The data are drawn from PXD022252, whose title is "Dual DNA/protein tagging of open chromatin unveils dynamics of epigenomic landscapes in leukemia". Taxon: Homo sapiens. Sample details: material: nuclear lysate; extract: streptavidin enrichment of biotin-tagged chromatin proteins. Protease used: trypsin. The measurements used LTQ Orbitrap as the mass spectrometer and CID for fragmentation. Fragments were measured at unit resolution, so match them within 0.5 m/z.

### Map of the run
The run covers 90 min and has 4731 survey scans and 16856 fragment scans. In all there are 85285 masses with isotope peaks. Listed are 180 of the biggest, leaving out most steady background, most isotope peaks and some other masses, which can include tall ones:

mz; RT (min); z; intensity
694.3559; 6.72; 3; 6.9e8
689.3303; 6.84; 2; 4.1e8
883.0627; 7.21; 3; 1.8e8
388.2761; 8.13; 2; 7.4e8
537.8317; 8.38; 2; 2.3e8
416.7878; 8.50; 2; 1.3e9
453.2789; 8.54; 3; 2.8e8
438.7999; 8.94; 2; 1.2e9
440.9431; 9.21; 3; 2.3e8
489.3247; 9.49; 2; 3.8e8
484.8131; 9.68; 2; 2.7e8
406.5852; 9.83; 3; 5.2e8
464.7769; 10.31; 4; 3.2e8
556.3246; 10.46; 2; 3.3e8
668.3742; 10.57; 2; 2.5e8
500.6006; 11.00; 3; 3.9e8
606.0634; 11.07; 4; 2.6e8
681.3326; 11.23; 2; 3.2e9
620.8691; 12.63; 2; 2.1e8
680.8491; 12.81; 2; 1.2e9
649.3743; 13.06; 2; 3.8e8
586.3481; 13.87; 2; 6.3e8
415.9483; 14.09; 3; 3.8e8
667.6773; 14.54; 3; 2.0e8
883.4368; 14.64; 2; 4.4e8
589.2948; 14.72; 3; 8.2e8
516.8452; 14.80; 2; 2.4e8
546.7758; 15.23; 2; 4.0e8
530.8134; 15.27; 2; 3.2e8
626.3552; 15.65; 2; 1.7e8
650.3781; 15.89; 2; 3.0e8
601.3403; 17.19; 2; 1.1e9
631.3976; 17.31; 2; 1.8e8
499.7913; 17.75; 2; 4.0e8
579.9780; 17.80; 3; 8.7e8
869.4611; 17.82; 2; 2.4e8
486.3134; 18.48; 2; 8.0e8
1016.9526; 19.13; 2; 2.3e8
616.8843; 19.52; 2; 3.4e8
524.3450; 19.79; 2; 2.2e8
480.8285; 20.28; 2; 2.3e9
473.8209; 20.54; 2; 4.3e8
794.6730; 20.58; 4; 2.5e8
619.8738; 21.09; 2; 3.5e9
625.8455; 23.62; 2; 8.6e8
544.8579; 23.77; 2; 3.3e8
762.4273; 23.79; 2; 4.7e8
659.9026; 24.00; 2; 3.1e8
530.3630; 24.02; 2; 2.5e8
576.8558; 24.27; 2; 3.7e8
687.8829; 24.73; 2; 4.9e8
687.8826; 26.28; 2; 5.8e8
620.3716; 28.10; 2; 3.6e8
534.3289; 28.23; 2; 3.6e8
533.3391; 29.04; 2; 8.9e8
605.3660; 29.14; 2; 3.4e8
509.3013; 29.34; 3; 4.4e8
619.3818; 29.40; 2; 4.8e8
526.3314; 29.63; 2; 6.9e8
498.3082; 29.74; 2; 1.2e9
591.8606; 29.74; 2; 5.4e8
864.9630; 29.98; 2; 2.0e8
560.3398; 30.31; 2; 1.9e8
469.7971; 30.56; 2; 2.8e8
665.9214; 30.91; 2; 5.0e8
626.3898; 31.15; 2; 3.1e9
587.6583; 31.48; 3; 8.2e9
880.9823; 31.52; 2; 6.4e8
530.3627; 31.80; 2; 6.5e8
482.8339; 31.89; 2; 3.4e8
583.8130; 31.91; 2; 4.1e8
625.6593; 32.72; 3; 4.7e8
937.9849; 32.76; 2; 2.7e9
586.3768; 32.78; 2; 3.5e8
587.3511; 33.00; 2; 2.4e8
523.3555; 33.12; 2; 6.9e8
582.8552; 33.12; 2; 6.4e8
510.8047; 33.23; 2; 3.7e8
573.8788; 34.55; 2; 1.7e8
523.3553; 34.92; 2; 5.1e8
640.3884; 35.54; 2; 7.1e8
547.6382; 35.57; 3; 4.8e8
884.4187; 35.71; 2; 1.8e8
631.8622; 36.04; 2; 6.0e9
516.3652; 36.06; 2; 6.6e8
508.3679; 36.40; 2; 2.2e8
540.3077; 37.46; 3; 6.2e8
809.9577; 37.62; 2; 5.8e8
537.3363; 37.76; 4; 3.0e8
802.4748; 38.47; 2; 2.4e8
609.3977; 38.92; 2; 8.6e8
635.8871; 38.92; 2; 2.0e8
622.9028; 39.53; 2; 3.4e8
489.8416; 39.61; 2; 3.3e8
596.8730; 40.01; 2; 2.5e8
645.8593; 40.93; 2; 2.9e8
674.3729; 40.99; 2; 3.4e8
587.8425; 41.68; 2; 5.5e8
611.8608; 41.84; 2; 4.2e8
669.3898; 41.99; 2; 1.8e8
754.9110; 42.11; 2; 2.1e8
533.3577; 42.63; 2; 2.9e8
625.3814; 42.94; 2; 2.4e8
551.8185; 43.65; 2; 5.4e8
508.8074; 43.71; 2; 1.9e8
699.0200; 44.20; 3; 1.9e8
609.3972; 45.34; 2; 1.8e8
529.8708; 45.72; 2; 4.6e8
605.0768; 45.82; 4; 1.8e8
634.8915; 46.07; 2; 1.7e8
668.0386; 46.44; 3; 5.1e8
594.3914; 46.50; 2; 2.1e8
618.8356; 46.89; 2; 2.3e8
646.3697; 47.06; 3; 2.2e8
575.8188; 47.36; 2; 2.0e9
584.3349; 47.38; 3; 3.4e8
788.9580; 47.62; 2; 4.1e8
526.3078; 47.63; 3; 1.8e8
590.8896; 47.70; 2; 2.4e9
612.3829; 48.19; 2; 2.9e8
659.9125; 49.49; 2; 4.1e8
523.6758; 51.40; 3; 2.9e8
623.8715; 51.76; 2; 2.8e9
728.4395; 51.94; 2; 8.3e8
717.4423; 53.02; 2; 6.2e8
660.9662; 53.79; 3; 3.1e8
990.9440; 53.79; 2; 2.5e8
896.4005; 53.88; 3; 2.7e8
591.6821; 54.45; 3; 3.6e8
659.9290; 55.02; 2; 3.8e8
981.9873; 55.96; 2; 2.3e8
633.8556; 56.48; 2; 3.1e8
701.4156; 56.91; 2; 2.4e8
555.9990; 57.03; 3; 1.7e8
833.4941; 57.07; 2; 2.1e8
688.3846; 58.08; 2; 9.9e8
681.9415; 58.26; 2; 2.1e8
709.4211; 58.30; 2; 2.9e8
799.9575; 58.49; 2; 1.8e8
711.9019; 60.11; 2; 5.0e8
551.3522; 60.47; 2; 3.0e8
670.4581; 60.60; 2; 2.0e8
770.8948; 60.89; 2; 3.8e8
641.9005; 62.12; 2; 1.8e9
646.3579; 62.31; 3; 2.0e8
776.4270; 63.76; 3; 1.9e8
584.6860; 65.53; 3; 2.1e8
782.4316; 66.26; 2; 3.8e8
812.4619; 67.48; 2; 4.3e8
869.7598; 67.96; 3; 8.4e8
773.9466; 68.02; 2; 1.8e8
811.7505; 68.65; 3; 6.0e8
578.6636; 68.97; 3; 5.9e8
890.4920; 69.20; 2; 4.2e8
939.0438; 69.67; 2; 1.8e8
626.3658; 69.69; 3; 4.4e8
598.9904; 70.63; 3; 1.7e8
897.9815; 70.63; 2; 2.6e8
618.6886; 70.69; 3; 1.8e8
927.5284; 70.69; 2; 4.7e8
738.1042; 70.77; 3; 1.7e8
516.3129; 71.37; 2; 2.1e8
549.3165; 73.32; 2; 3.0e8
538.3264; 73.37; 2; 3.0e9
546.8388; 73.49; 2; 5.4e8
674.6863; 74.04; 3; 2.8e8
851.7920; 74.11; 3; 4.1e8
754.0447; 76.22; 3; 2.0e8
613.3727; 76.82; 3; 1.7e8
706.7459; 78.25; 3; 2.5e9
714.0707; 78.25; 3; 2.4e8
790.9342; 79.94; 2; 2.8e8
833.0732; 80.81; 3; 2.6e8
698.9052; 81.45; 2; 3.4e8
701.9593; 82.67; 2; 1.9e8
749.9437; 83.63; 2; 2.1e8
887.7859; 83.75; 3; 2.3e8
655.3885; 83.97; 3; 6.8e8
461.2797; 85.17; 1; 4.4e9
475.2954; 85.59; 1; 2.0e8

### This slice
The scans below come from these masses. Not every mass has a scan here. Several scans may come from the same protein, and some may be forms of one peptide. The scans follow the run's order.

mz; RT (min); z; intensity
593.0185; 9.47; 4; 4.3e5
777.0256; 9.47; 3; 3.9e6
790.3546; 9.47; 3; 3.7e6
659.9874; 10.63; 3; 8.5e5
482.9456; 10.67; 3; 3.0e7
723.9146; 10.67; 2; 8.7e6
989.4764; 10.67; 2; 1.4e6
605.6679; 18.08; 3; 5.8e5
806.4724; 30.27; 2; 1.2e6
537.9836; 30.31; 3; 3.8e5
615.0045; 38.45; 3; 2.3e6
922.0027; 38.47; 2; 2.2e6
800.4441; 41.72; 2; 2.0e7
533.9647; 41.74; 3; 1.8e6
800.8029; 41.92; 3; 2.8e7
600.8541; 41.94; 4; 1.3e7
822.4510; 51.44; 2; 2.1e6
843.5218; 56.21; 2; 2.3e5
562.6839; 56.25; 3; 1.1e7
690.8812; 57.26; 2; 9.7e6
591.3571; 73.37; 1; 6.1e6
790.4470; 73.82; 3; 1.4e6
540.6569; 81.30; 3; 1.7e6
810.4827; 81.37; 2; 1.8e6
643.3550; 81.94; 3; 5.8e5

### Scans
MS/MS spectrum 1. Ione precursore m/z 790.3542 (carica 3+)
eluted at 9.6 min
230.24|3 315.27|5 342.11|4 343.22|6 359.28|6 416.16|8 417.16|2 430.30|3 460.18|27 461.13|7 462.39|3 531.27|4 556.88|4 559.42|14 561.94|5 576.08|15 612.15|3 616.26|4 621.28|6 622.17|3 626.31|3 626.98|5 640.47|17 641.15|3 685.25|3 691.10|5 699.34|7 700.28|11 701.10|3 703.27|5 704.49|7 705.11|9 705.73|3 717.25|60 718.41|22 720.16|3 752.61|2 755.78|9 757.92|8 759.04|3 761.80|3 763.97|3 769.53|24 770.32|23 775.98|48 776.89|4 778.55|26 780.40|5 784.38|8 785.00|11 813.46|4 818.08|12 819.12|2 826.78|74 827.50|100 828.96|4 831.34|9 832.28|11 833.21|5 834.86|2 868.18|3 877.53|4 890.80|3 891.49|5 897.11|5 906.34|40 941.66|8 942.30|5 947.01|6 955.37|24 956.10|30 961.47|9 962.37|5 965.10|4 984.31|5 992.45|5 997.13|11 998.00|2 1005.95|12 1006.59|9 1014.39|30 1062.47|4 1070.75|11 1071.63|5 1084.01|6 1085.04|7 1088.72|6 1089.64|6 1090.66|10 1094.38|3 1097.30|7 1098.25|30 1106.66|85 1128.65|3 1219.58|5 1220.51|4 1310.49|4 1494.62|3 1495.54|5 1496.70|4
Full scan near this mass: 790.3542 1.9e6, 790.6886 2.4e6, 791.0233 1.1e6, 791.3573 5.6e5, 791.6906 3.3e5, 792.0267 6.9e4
Sequence: (tmt)-LSEGSQPAEEEEDQETPSR with a sodium ion in place of a proton (+21.982 Da); the site is not settled - 90%
Source protein: Apoptotic chromatin condensation inducer in the nucleus (ACIN1, Q9UKV3)
Identified fragments:
| m/z | ion |
|---|---|
| 315.27 | a1 |
| 342.11 | y3-NH3 |
| 343.22 | b1 |
| 416.16 | b6++ |
| 430.30 | b2 |
| 460.18 | y4 |
| 461.13 | y4 13C |
| 531.27 | a3 |
| 559.42 | b3 |
| 576.08 | b9++ |
| 616.26 | b4 |
| 640.47 | b10++ |
| 699.34 | y6-H2O |
| 700.28 | y6-NH3 |
| 701.10 | y6-NH3 13C |
| 703.27 | b5 |
| 705.11 | b11++ |
| 717.25 | y6 |
| 718.41 | y6 13C |
| 769.53 | b12++ |
| 784.38 | precursor-H2O+++ |
| 813.46 | b6-H2O |
| 818.08 | b13-H2O++ |
| 826.78 | b13++ |
| 831.34 | b6 |
| 832.28 | y7 |
| 833.21 | y7 13C |
| 877.53 | y15++ |
| 906.34 | y16++ |
| 955.37 | b15++ |
| 961.47 | y8 |
| 962.37 | y8 13C |
| 997.13 | b16-H2O++ |
| 1005.95 | b16++ |
| 1014.39 | y18++ |
| 1098.25 | b18++ |
| 1219.58 | y10 |
| 1220.51 | y10 13C |

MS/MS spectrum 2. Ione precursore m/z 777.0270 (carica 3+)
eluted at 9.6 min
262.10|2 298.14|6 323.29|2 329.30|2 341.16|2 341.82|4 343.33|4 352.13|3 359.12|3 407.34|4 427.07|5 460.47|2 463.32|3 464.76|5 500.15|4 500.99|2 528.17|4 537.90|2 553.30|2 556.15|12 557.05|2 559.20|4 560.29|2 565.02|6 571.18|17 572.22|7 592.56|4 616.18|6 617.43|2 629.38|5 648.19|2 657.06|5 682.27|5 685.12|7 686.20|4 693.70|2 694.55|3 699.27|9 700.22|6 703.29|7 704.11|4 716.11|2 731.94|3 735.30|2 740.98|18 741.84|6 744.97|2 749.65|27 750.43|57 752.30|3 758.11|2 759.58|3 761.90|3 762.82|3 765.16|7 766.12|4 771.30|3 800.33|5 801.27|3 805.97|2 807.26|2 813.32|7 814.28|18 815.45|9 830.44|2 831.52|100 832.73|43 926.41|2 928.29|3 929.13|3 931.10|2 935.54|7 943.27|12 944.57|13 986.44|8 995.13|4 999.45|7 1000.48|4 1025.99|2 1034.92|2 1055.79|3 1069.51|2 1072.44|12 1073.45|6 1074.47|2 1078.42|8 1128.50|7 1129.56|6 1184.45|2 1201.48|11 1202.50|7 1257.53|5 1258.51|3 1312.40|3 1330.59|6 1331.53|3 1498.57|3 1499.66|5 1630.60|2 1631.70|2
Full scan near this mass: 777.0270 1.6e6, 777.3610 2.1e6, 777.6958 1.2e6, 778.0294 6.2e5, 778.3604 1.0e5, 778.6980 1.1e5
Sequence: (tmt)-LSEGSQPAEEEEDQET(-h2o)PSR - 45% / (tmt)-LSEGSQPAEEEEDQE(-h2o)TPSR - 30% / (tmt)-LSEGSQPAEEEEDQETPS(-h2o)R - 15%
Localization is not certain.
Source protein: Apoptotic chromatin condensation inducer in the nucleus (ACIN1, Q9UKV3)
Identified fragments for the leading candidate:
| m/z | ion |
|---|---|
| 262.10 | y2 |
| 343.33 | b1 |
| 359.12 | y3 |
| 556.15 | b9-H2O++ or b9-NH3++ |
| 559.20 | b3 |
| 571.18 | y5 |
| 572.22 | y5 13C |
| 616.18 | b4 |
| 629.38 | b10++ |
| 682.27 | y6-NH3 |
| 699.27 | y6 |
| 703.29 | b5 |
| 704.11 | b5 13C |
| 740.98 | y13-H2O++ |
| 749.65 | y13++ |
| 813.32 | b6-H2O |
| 814.28 | y7 |
| 815.45 | y7 13C |
| 831.52 | b6 |
| 943.27 | y8 |
| 944.57 | b15++ |
| 999.45 | b8 |
| 1000.48 | b8 13C |
| 1072.44 | y9 |
| 1073.45 | y9 13C |
| 1078.42 | b18++ |
| 1128.50 | b9 |
| 1129.56 | b9 13C |
| 1201.48 | y10 |
| 1202.50 | y10 13C |
| 1257.53 | b10 |
| 1258.51 | b10 13C |
| 1330.59 | y11 |
| 1331.53 | y11 13C |
| 1498.57 | y13 |

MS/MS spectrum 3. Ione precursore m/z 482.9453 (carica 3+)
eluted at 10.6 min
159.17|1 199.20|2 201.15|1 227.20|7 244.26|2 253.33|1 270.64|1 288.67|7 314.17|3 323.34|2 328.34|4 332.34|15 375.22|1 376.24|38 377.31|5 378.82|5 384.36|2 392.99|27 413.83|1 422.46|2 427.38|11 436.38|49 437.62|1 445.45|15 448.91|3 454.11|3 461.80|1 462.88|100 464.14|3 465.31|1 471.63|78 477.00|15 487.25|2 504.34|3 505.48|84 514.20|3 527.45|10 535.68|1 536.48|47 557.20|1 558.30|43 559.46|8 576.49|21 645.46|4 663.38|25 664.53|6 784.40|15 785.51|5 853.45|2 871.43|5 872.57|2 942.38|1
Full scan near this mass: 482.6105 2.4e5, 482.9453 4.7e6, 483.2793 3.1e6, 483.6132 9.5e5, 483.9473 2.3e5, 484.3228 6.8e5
Sequence: (tmt)-LSQPESAEK(tmt) - 99%
Source protein: Apoptotic chromatin condensation inducer in the nucleus (ACIN1, Q9UKV3)
Identified fragments:
| m/z | ion |
|---|---|
| 288.67 | y3++ |
| 323.34 | y4-H2O++ |
| 328.34 | b4++ |
| 332.34 | y4++ |
| 376.24 | y1 |
| 377.31 | y1 13C |
| 392.99 | b5++ |
| 427.38 | b6-H2O++ |
| 436.38 | b6++ |
| 445.45 | y6++ |
| 462.88 | b7-H2O++ |
| 471.63 | b7++ |
| 477.00 | precursor-H2O+++ |
| 505.48 | y2 |
| 527.45 | b8-H2O++ |
| 536.48 | b8++ |
| 558.30 | b3 |
| 559.46 | b3 13C |
| 576.49 | y3 |
| 663.38 | y4 |
| 664.53 | y4 13C |
| 784.40 | b5 |
| 785.51 | b5 13C |
| 871.43 | b6 |
| 872.57 | b6 13C |

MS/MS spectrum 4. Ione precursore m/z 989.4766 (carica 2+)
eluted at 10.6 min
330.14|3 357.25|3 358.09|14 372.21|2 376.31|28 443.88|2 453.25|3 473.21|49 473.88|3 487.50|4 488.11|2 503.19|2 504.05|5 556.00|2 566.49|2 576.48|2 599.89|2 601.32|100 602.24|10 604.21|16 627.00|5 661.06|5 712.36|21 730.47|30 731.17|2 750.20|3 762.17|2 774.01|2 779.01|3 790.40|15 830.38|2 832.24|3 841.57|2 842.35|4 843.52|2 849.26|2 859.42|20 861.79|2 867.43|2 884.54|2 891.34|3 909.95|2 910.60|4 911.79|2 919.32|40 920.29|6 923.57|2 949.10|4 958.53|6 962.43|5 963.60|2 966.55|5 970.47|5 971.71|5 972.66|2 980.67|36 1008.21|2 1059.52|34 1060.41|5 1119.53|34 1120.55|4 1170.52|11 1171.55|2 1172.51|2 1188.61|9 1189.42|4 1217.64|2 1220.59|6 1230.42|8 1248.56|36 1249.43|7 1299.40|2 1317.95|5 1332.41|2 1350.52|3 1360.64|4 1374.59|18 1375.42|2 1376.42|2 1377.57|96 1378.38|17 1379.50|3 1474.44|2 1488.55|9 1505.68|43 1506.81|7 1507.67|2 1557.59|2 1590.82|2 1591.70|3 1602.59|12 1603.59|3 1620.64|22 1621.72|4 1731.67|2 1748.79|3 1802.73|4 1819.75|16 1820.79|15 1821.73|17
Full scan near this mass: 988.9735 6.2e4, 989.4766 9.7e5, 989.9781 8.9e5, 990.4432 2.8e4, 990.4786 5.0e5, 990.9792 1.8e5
Sequence: (tmt)-QDMGEEAEEEPQK(tmt) - 99%
Source protein: Band 4.1-like protein 2 (EPB41L2, O43491)
Identified fragments:
| m/z | ion |
|---|---|
| 330.14 | a1 |
| 358.09 | b1 |
| 376.31 | y1 |
| 473.21 | b2 |
| 601.32 | y3 |
| 602.24 | y3 13C |
| 604.21 | b3 |
| 712.36 | y4-H2O |
| 730.47 | y4 |
| 790.40 | b5 |
| 842.35 | y5-NH3 |
| 843.52 | y5-NH3 13C |
| 859.42 | y5 |
| 891.34 | a6 |
| 919.32 | b6 |
| 920.29 | b6 13C |
| 962.43 | a7 |
| 970.47 | y6-H2O |
| 980.67 | precursor-H2O++ |
| 1059.52 | y7 |
| 1060.41 | y7 13C |
| 1119.53 | b8 |
| 1120.55 | b8 13C |
| 1170.52 | y8-H2O |
| 1188.61 | y8 |
| 1189.42 | y8 13C |
| 1230.42 | b9-H2O |
| 1248.56 | b9 |
| 1249.43 | b9 13C |
| 1360.64 | b10-NH3 |
| 1374.59 | y10 |
| 1375.42 | y10 13C |
| 1377.57 | b10 |
| 1378.38 | b10 13C |
| 1488.55 | y11-NH3 |
| 1505.68 | y11 |
| 1506.81 | y11 13C |
| 1602.59 | b12 |
| 1620.64 | y12 |
| 1621.72 | y12 13C |

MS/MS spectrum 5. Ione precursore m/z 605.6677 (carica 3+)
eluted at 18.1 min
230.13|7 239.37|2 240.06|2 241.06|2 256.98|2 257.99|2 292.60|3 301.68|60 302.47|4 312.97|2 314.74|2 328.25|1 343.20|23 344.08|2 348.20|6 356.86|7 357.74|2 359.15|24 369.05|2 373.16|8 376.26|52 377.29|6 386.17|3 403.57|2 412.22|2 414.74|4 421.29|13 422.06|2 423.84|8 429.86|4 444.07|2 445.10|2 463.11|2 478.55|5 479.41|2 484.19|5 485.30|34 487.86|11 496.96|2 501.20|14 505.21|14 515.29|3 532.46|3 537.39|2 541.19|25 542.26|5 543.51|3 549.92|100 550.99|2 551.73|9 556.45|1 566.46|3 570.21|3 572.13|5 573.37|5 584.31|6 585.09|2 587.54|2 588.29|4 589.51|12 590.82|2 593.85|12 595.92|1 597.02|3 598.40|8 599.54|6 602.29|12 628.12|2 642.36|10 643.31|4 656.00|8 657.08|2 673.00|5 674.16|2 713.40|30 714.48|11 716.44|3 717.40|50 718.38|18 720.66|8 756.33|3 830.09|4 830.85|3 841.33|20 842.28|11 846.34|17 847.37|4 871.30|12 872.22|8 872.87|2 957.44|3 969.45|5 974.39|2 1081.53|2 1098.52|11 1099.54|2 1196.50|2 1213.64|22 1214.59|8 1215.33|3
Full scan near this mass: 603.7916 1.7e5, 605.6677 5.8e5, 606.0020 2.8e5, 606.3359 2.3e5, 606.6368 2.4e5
Sequence: (tmt)-LPTTAQQEDPEK(tmt) - 99%
Source protein: FLYWCH-type zinc finger-containing protein 1 (FLYWCH1, Q4VC44)
Identified fragments:
| m/z | ion |
|---|---|
| 301.68 | y3++ |
| 343.20 | b1 |
| 359.15 | y1-NH3 or y4++ |
| 376.26 | y1 |
| 377.29 | y1 13C |
| 421.29 | b6++ |
| 485.30 | b7++ |
| 487.86 | y6++ |
| 505.21 | y2 |
| 549.92 | b8++ |
| 551.73 | y7++ |
| 584.31 | y3-H2O |
| 602.29 | y3 |
| 642.36 | b4 |
| 643.31 | b4 13C |
| 713.40 | b5 |
| 714.48 | b5 13C |
| 717.40 | y4 |
| 718.38 | y4 13C |
| 841.33 | b6 |
| 842.28 | b6 13C |
| 846.34 | y5 |
| 847.37 | y5 13C |
| 957.44 | y6-NH3 |
| 969.45 | b7 |
| 1098.52 | b8 |
| 1099.54 | b8 13C |
| 1213.64 | b9 |
| 1214.59 | b9 13C |

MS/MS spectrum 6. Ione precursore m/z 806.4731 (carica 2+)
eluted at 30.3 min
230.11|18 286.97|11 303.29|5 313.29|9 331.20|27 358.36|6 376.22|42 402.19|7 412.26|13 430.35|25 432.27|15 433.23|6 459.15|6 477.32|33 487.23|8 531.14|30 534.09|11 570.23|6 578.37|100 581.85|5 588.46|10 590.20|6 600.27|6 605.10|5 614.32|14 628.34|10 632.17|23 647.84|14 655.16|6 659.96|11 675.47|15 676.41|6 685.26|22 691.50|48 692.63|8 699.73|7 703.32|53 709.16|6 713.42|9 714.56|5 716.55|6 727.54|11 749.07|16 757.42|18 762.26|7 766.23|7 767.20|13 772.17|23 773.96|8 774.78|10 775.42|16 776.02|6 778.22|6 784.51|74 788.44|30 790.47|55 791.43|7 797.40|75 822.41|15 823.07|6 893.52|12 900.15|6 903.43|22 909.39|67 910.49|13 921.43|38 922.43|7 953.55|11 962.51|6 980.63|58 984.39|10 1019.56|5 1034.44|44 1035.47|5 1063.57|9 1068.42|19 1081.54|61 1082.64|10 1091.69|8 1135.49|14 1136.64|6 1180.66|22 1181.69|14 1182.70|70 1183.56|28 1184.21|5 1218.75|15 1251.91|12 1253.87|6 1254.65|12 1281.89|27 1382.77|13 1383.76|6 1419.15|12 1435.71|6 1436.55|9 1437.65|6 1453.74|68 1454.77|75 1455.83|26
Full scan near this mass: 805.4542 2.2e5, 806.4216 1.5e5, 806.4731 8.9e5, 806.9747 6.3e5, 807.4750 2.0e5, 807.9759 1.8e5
Sequence: (tmt)-TVTTASMITTK(tmt) - 99%
Source protein: PHD finger protein 21A (PHF21A, Q96BD5)
Identified fragments:
| m/z | ion |
|---|---|
| 303.29 | a1 |
| 331.20 | b1 |
| 358.36 | y1-H2O |
| 376.22 | y1 |
| 402.19 | a2 |
| 412.26 | b2-H2O |
| 430.35 | b2 |
| 477.32 | y2 |
| 531.14 | b3 |
| 578.37 | y3 |
| 614.32 | b4-H2O |
| 632.17 | b4 |
| 685.26 | b5-H2O |
| 691.50 | y4 |
| 692.63 | y4 13C |
| 703.32 | b5 |
| 790.47 | b6 |
| 791.43 | b6 13C |
| 797.40 | precursor-H2O++ |
| 822.41 | y5 |
| 903.43 | b7-H2O |
| 909.39 | y6 |
| 910.49 | y6 13C |
| 921.43 | b7 |
| 922.43 | b7 13C |
| 962.51 | y7-H2O |
| 980.63 | y7 |
| 1034.44 | b8 |
| 1035.47 | b8 13C |
| 1063.57 | y8-H2O |
| 1081.54 | y8 |
| 1082.64 | y8 13C |
| 1135.49 | b9 |
| 1136.64 | b9 13C |
| 1182.70 | y9 |
| 1183.56 | y9 13C |
| 1218.75 | b10-H2O |
| 1281.89 | y10 |

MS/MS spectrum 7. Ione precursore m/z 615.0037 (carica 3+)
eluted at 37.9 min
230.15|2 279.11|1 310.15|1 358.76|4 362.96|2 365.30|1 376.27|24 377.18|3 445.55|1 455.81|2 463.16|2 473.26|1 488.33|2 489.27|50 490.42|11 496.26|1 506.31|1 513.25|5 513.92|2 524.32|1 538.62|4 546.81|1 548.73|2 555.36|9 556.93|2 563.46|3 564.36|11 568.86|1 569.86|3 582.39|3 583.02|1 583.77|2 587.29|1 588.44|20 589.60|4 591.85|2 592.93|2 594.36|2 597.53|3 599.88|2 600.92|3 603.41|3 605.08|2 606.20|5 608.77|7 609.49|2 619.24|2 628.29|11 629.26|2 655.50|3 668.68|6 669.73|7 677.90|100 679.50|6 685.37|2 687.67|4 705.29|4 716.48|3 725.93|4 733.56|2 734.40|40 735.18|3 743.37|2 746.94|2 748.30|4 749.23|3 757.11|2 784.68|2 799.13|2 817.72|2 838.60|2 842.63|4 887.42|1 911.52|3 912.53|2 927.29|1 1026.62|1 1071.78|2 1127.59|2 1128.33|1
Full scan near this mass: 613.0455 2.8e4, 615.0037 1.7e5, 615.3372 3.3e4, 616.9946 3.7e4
Sequence: (tmt)-QN(deam)QFYDTQVIK(tmt) - 90%
Source protein: Heterogeneous nuclear ribonucleoprotein U-like protein 1 (HNRNPUL1, Q9BUJ2)
Identified fragments:
| m/z | ion |
|---|---|
| 376.27 | y1 |
| 377.18 | y1 13C |
| 489.27 | y2 |
| 490.42 | y2 13C |
| 555.36 | b7-H2O++ |
| 564.36 | b7++ |
| 588.44 | y3 |
| 589.60 | y3 13C |
| 628.29 | b8++ |
| 677.90 | b9++ |
| 716.48 | y4 |
| 734.40 | b10++ |
| 748.30 | b4 |
| 911.52 | b5 |
| 1127.59 | b7 |

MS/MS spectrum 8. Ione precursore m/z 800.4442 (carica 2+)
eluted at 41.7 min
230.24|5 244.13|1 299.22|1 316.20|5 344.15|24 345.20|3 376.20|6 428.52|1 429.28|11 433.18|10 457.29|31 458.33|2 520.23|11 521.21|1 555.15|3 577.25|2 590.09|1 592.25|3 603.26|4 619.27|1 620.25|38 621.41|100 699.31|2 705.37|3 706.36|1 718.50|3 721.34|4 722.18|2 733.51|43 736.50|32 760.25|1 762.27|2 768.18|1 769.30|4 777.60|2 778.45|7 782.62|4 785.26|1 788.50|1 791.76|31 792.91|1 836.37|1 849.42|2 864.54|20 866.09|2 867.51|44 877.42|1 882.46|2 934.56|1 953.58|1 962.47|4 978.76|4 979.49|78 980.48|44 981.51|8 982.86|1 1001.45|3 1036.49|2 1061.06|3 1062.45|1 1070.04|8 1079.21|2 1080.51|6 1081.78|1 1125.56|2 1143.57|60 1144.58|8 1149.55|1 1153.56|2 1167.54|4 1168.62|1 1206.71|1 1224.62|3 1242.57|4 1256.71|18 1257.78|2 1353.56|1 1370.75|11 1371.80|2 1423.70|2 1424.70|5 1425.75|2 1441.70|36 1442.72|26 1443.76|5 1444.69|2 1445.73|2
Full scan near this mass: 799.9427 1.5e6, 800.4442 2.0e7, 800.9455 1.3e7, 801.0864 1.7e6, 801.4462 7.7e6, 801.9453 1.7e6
Sequence: (tmt)-NIYLMDTSGK(tmt) - 99%
Source protein: Replication protein A 70 kDa DNA-binding subunit (RPA1, P27694)
Identified fragments:
| m/z | ion |
|---|---|
| 316.20 | a1 |
| 344.15 | b1 |
| 376.20 | y1 |
| 429.28 | a2 |
| 433.18 | y2 |
| 457.29 | b2 |
| 458.33 | b2 13C |
| 520.23 | y3 |
| 521.21 | y3 13C |
| 592.25 | a3 |
| 620.25 | b3 |
| 621.41 | y4 |
| 705.37 | a4 |
| 718.50 | y5-H2O |
| 733.51 | b4 |
| 736.50 | y5 |
| 791.76 | precursor-H2O++ |
| 864.54 | b5 |
| 867.51 | y6 |
| 979.49 | b6 |
| 980.48 | y7 |
| 981.51 | y7 13C |
| 1080.51 | b7 |
| 1143.57 | y8 |
| 1144.58 | y8 13C |
| 1167.54 | b8 |
| 1168.62 | b8 13C |
| 1224.62 | b9 |
| 1256.71 | y9 |
| 1257.78 | y9 13C |

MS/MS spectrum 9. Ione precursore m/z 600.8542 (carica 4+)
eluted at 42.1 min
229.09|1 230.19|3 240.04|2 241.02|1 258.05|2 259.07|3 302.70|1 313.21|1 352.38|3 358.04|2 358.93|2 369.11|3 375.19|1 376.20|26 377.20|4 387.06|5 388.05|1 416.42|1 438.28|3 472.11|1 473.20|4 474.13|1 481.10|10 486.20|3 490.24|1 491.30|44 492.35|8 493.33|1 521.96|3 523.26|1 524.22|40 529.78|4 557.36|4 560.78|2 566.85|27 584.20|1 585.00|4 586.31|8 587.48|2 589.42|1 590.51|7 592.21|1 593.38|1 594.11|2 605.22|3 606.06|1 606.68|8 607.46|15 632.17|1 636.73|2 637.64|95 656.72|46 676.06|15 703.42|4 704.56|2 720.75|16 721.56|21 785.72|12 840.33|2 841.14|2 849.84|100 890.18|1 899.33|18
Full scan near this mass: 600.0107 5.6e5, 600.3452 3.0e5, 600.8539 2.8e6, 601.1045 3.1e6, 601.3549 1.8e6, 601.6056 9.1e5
Sequence: (tmt)-K(tmt)EPTQAVVEEQVLDK(tmt) - 99%
Source protein: Band 4.1-like protein 2 (EPB41L2, O43491)
Identified fragments:
| m/z | ion |
|---|---|
| 352.38 | y4++ |
| 376.20 | y1 |
| 377.20 | y1 13C |
| 473.20 | y2-H2O |
| 474.13 | y2-H2O 13C |
| 481.10 | y6++ |
| 491.30 | y2 |
| 492.35 | y2 13C |
| 521.96 | b5++ |
| 557.36 | b6++ |
| 606.68 | b7++ |
| 656.72 | b8++ |
| 703.42 | y4 |
| 704.56 | y4 13C |
| 720.75 | b9++ |
| 849.84 | b11++ |
| 899.33 | b12++ |

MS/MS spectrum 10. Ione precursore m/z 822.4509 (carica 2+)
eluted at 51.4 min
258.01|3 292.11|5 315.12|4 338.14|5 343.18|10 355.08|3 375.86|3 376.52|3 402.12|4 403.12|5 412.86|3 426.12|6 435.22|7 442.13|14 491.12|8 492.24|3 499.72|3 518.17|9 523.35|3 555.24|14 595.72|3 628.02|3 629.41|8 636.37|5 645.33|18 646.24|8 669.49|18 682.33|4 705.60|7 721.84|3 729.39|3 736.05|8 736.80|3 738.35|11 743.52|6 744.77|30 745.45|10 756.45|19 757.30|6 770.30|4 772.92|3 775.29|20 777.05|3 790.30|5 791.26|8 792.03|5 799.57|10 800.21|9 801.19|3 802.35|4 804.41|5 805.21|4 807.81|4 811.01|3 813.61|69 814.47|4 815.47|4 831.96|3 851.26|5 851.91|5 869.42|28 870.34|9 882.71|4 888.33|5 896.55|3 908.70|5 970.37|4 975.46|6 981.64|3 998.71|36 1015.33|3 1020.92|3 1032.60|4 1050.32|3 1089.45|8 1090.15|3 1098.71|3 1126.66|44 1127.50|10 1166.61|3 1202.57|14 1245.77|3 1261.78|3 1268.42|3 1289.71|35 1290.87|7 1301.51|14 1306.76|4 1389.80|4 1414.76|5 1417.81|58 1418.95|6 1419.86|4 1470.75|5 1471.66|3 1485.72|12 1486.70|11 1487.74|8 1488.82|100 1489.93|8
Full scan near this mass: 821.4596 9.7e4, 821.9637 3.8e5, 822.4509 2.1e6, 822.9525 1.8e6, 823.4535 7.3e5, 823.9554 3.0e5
Sequence: (tmt)-IVLNSIEQYQAH - 99%
Source protein: Zinc finger protein 346 (ZNF346, Q9UL40)
Identified fragments:
| m/z | ion |
|---|---|
| 338.14 | y3-NH3 |
| 343.18 | b1 |
| 355.08 | y3 |
| 442.13 | b2 |
| 518.17 | y4 |
| 555.24 | b3 |
| 646.24 | y5 |
| 669.49 | b4 |
| 738.35 | b5-H2O |
| 756.45 | b5 |
| 775.29 | y6 |
| 813.61 | precursor-H2O++ |
| 869.42 | b6 |
| 888.33 | y7 |
| 975.46 | y8 |
| 981.64 | b7-NH3 |
| 998.71 | b7 |
| 1089.45 | y9 |
| 1126.66 | b8 |
| 1127.50 | b8 13C |
| 1202.57 | y10 |
| 1289.71 | b9 |
| 1290.87 | b9 13C |
| 1301.51 | y11 |
| 1389.80 | a10 |
| 1417.81 | b10 |
| 1418.95 | b10 13C |
| 1470.75 | b11-H2O |
| 1471.66 | b11-H2O 13C |
| 1488.82 | b11 |
| 1489.93 | b11 13C |

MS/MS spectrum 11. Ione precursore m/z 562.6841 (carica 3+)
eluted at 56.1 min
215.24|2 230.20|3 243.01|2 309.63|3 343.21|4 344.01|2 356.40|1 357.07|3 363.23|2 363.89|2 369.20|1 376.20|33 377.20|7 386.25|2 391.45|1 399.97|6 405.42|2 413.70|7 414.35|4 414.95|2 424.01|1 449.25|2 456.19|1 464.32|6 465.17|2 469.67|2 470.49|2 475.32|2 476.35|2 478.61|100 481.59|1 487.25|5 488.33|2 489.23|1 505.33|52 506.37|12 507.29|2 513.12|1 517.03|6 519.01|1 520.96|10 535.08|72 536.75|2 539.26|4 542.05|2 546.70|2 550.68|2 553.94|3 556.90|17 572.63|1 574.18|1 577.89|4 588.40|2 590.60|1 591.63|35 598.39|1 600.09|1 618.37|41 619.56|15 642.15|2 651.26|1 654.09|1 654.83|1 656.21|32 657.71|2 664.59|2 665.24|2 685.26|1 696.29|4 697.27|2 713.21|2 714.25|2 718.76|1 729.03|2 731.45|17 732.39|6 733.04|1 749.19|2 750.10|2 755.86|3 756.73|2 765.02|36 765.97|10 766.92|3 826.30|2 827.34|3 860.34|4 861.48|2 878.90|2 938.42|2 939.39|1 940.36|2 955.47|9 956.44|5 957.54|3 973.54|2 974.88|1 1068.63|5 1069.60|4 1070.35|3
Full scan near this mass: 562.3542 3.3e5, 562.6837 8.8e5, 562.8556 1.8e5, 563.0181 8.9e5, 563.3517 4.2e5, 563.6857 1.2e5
Sequence: (tmt)-RPMVIEIIEK(tmt) - 99%
Source protein: Complex I assembly factor TMEM126B, mitochondrial (TMEM126B, Q8IUX1)
Identified fragments:
| m/z | ion |
|---|---|
| 309.63 | y3++ |
| 376.20 | y1 |
| 377.20 | y1 13C |
| 386.25 | b1 |
| 413.70 | b5++ |
| 478.61 | b6++ |
| 505.33 | y2 |
| 506.37 | y2 13C |
| 535.08 | b7++ |
| 556.90 | precursor-H2O+++ |
| 591.63 | b8++ |
| 618.37 | y3 |
| 619.56 | y3 13C |
| 656.21 | b9++ |
| 731.45 | y4 |
| 732.39 | y4 13C |
| 955.47 | b6 |
| 956.44 | b6 13C |
| 1068.63 | b7 |
| 1069.60 | b7 13C |

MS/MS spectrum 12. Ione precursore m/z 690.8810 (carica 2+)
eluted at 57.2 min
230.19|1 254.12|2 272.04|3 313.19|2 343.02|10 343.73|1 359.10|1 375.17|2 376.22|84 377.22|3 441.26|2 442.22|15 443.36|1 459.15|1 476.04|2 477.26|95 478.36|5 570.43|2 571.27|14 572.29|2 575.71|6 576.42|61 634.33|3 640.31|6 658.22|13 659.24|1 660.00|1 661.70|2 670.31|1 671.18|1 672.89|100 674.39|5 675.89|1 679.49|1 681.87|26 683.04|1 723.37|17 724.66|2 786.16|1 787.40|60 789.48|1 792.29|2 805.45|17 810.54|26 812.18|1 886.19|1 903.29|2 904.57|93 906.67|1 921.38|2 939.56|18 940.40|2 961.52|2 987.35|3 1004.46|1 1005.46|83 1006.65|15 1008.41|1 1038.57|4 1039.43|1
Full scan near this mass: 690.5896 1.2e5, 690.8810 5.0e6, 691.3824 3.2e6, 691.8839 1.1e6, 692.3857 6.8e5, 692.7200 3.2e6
Sequence: (ac)-ASAAVESFVTK(tmt) - 99%
Source protein: DNA-binding protein SMUBP-2 (IGHMBP2, P38935)
Identified fragments:
| m/z | ion |
|---|---|
| 272.04 | b3 |
| 343.02 | b4 |
| 376.22 | y1 |
| 377.22 | y1 13C |
| 442.22 | b5 |
| 443.36 | b5 13C |
| 477.26 | y2 |
| 478.36 | y2 13C |
| 571.27 | b6 |
| 572.29 | b6 13C |
| 576.42 | y3 |
| 634.33 | y10++ |
| 640.31 | b7-H2O |
| 658.22 | b7 |
| 659.24 | b7 13C |
| 681.87 | precursor-H2O++ |
| 723.37 | y4 |
| 787.40 | b8-H2O |
| 805.45 | b8 |
| 810.54 | y5 |
| 904.57 | b9 |
| 939.56 | y6 |
| 940.40 | y6 13C |
| 987.35 | b10-H2O |
| 1005.46 | b10 |
| 1006.65 | b10 13C |
| 1038.57 | y7 |
| 1039.43 | y7 13C |

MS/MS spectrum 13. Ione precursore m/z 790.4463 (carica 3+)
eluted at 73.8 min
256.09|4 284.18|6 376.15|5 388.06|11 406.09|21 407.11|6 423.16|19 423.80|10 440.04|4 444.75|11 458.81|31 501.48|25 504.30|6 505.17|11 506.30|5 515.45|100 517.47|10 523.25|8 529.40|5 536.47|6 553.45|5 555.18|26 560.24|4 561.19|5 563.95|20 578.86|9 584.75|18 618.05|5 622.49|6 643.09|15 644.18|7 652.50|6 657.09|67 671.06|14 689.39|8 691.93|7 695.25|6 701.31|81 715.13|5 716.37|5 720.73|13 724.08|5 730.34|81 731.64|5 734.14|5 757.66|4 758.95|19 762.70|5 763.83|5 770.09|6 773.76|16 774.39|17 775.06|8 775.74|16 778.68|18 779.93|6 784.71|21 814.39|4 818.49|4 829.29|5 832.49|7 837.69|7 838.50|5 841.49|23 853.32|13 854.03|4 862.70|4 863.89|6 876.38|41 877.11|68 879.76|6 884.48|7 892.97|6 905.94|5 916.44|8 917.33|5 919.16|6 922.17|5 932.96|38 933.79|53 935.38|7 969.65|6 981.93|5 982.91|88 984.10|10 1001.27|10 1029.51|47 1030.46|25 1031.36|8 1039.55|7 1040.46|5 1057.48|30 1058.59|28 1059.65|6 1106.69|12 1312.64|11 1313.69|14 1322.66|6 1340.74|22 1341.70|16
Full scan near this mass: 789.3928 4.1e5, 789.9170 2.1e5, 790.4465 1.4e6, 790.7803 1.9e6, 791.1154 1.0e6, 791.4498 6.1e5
Sequence: (tmt)-K(tmt)EEAIPWPGTLAIVHSY - 99%
Source protein: PHD finger protein 21A (PHF21A, Q96BD5)
Identified fragments:
| m/z | ion |
|---|---|
| 388.06 | y3-H2O |
| 406.09 | y3 |
| 407.11 | y3 13C |
| 423.16 | b3++ |
| 458.81 | b4++ |
| 505.17 | y4 |
| 506.30 | y4 13C |
| 515.45 | b5++ |
| 529.40 | y10++ |
| 563.95 | b6++ |
| 622.49 | y11++ |
| 657.09 | b7++ |
| 671.06 | y12++ |
| 689.39 | y6 |
| 701.31 | b15+++ |
| 730.34 | b16+++ |
| 876.38 | b12++ |
| 916.44 | b4 |
| 917.33 | b4 13C |
| 932.96 | b13++ |
| 982.91 | b14++ |
| 1029.51 | b5 |
| 1030.46 | b5 13C |
| 1057.48 | y10 |
| 1312.64 | b7 |
| 1340.74 | y12 |
| 1341.70 | y12 13C |

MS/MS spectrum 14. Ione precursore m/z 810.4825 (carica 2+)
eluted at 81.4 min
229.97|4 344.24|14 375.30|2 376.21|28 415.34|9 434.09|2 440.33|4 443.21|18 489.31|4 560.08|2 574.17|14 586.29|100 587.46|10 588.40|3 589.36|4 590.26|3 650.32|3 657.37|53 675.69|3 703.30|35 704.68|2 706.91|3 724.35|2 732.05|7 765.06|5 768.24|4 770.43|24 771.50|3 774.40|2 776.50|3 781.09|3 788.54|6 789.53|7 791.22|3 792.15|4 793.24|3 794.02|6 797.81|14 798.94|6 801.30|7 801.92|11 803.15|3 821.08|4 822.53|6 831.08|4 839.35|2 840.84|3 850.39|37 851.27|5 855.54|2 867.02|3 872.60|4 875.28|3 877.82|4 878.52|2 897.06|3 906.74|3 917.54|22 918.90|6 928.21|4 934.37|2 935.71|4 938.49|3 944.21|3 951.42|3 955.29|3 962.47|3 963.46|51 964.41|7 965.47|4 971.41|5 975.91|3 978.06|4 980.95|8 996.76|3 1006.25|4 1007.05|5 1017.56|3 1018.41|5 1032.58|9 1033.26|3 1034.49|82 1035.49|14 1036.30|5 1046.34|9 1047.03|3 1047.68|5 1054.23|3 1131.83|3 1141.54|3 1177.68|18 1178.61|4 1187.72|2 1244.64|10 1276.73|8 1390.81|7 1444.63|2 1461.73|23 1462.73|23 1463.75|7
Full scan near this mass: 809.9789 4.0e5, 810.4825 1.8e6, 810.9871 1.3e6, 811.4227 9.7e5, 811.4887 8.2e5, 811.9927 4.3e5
Sequence: (tmt)-NVMEFLAPLK(tmt) - 99%
Source protein: Probable RNA-binding protein 19 (RBM19, Q9Y4C8)
Identified fragments:
| m/z | ion |
|---|---|
| 344.24 | b1 |
| 376.21 | y1 |
| 415.34 | a2 |
| 443.21 | b2 |
| 489.31 | y2 |
| 574.17 | b3 |
| 586.29 | y3 |
| 587.46 | y3 13C |
| 657.37 | y4 |
| 703.30 | b4 |
| 770.43 | y5 |
| 771.50 | y5 13C |
| 850.39 | b5 |
| 851.27 | b5 13C |
| 917.54 | y6 |
| 963.46 | b6 |
| 964.41 | b6 13C |
| 1017.56 | b7-NH3 |
| 1034.49 | b7 |
| 1035.49 | b7 13C |
| 1177.68 | y8 |
| 1178.61 | y8 13C |
| 1244.64 | b9 |
| 1276.73 | y9 |

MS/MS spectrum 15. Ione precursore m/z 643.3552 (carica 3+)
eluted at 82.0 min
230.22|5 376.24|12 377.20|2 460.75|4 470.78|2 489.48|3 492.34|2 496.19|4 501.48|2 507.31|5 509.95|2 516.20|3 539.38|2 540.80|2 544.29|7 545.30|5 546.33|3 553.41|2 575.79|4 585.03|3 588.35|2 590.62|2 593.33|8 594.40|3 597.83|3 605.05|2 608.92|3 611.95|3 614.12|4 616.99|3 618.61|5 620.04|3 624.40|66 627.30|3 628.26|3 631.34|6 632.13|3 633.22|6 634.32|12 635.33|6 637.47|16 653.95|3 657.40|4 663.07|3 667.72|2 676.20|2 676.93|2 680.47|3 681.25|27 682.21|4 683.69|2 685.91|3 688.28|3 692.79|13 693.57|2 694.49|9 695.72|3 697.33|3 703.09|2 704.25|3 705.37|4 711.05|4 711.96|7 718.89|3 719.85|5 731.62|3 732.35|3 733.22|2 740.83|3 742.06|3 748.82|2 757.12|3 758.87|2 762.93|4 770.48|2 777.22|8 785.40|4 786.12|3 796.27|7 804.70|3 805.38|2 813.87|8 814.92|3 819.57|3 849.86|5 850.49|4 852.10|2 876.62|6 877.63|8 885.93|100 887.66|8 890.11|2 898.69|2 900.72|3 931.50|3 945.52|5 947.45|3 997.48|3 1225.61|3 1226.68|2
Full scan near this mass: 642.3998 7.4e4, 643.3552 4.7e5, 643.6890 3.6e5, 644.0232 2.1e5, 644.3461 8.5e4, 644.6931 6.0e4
Sequence: (tmt)-ANELLQVIDSSMK(tmt) with a sodium ion in place of a proton (+21.982 Da) (unlocalised) - 90%
Source protein: Anaphase-promoting complex subunit 4 (ANAPC4, Q9UJX5)
Identified fragments:
| m/z | ion |
|---|---|
| 376.24 | y1 |
| 377.20 | y1 13C |
| 507.31 | y2 |
| 544.29 | b3 |
| 624.40 | b9++ |
| 637.47 | precursor-H2O+++ |
| 657.40 | b4 |
| 681.25 | y4 |
| 682.21 | y4 13C |
| 692.79 | y10++ |
| 770.48 | b5 |
| 931.50 | y6 |
| 997.48 | b7 |

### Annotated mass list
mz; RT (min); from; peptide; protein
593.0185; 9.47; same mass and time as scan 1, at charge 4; (tmt)-LSEGSQPAEEEEDQETPSR with a sodium ion in place of a proton (+21.982 Da); the site is not settled; ACIN1
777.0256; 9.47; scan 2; (tmt)-LSEGSQPAEEEEDQET(-h2o)PSR (site uncertain); ACIN1
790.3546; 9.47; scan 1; (tmt)-LSEGSQPAEEEEDQETPSR with a sodium ion in place of a proton (+21.982 Da) (unlocalised); ACIN1
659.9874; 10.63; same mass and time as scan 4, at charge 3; (tmt)-QDMGEEAEEEPQK(tmt); EPB41L2
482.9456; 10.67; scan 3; (tmt)-LSQPESAEK(tmt); ACIN1
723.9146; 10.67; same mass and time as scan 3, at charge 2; (tmt)-LSQPESAEK(tmt); ACIN1
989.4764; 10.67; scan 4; (tmt)-QDMGEEAEEEPQK(tmt); EPB41L2
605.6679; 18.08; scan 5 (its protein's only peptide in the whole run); (tmt)-LPTTAQQEDPEK(tmt); FLYWCH1 (rests on one peptide)
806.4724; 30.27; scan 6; (tmt)-TVTTASMITTK(tmt); PHF21A
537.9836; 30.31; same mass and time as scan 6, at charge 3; (tmt)-TVTTASMITTK(tmt); PHF21A
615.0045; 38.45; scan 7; (tmt)-QN(deam)QFYDTQVIK(tmt); HNRNPUL1
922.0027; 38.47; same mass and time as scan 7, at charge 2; (tmt)-QN(deam)QFYDTQVIK(tmt); HNRNPUL1
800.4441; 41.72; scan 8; (tmt)-NIYLMDTSGK(tmt); RPA1
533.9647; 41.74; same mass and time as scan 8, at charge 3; (tmt)-NIYLMDTSGK(tmt); RPA1
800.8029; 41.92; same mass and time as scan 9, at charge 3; (tmt)-K(tmt)EPTQAVVEEQVLDK(tmt); EPB41L2
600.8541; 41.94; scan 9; (tmt)-K(tmt)EPTQAVVEEQVLDK(tmt); EPB41L2
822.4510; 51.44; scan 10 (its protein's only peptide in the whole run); (tmt)-IVLNSIEQYQAH; ZNF346 (rests on one peptide)
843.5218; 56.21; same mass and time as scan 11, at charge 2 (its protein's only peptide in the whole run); (tmt)-RPMVIEIIEK(tmt); TMEM126B (rests on one peptide)
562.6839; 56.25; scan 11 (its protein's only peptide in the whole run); (tmt)-RPMVIEIIEK(tmt); TMEM126B (rests on one peptide)
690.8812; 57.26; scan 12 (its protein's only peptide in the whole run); (ac)-ASAAVESFVTK(tmt); IGHMBP2 (rests on one peptide)
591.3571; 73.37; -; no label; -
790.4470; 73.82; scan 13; (tmt)-K(tmt)EEAIPWPGTLAIVHSY; PHF21A
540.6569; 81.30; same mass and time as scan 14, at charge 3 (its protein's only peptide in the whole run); (tmt)-NVMEFLAPLK(tmt); RBM19 (rests on one peptide)
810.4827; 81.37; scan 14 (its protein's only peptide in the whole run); (tmt)-NVMEFLAPLK(tmt); RBM19 (rests on one peptide)
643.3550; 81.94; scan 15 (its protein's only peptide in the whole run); (tmt)-ANELLQVIDSSMK(tmt) + a sodium ion in place of a proton (+21.982 Da) (site open); ANAPC4 (rests on one peptide)

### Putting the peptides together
- Scans 1, 2 and 3: 2 peptides of Apoptotic chromatin condensation inducer in the nucleus (ACIN1, Q9UKV3). These scans cover residues 239-257 and 709-717 of its 1341 residues.
- Scans 4 and 9: 2 peptides of Band 4.1-like protein 2 (EPB41L2, O43491). These scans cover residues 100-114 and 836-848 of its 1005 residues.
- Scans 6 and 13: 2 peptides of PHD finger protein 21A (PHF21A, Q96BD5). These scans cover residues 122-132 and 539-555 of its 680 residues.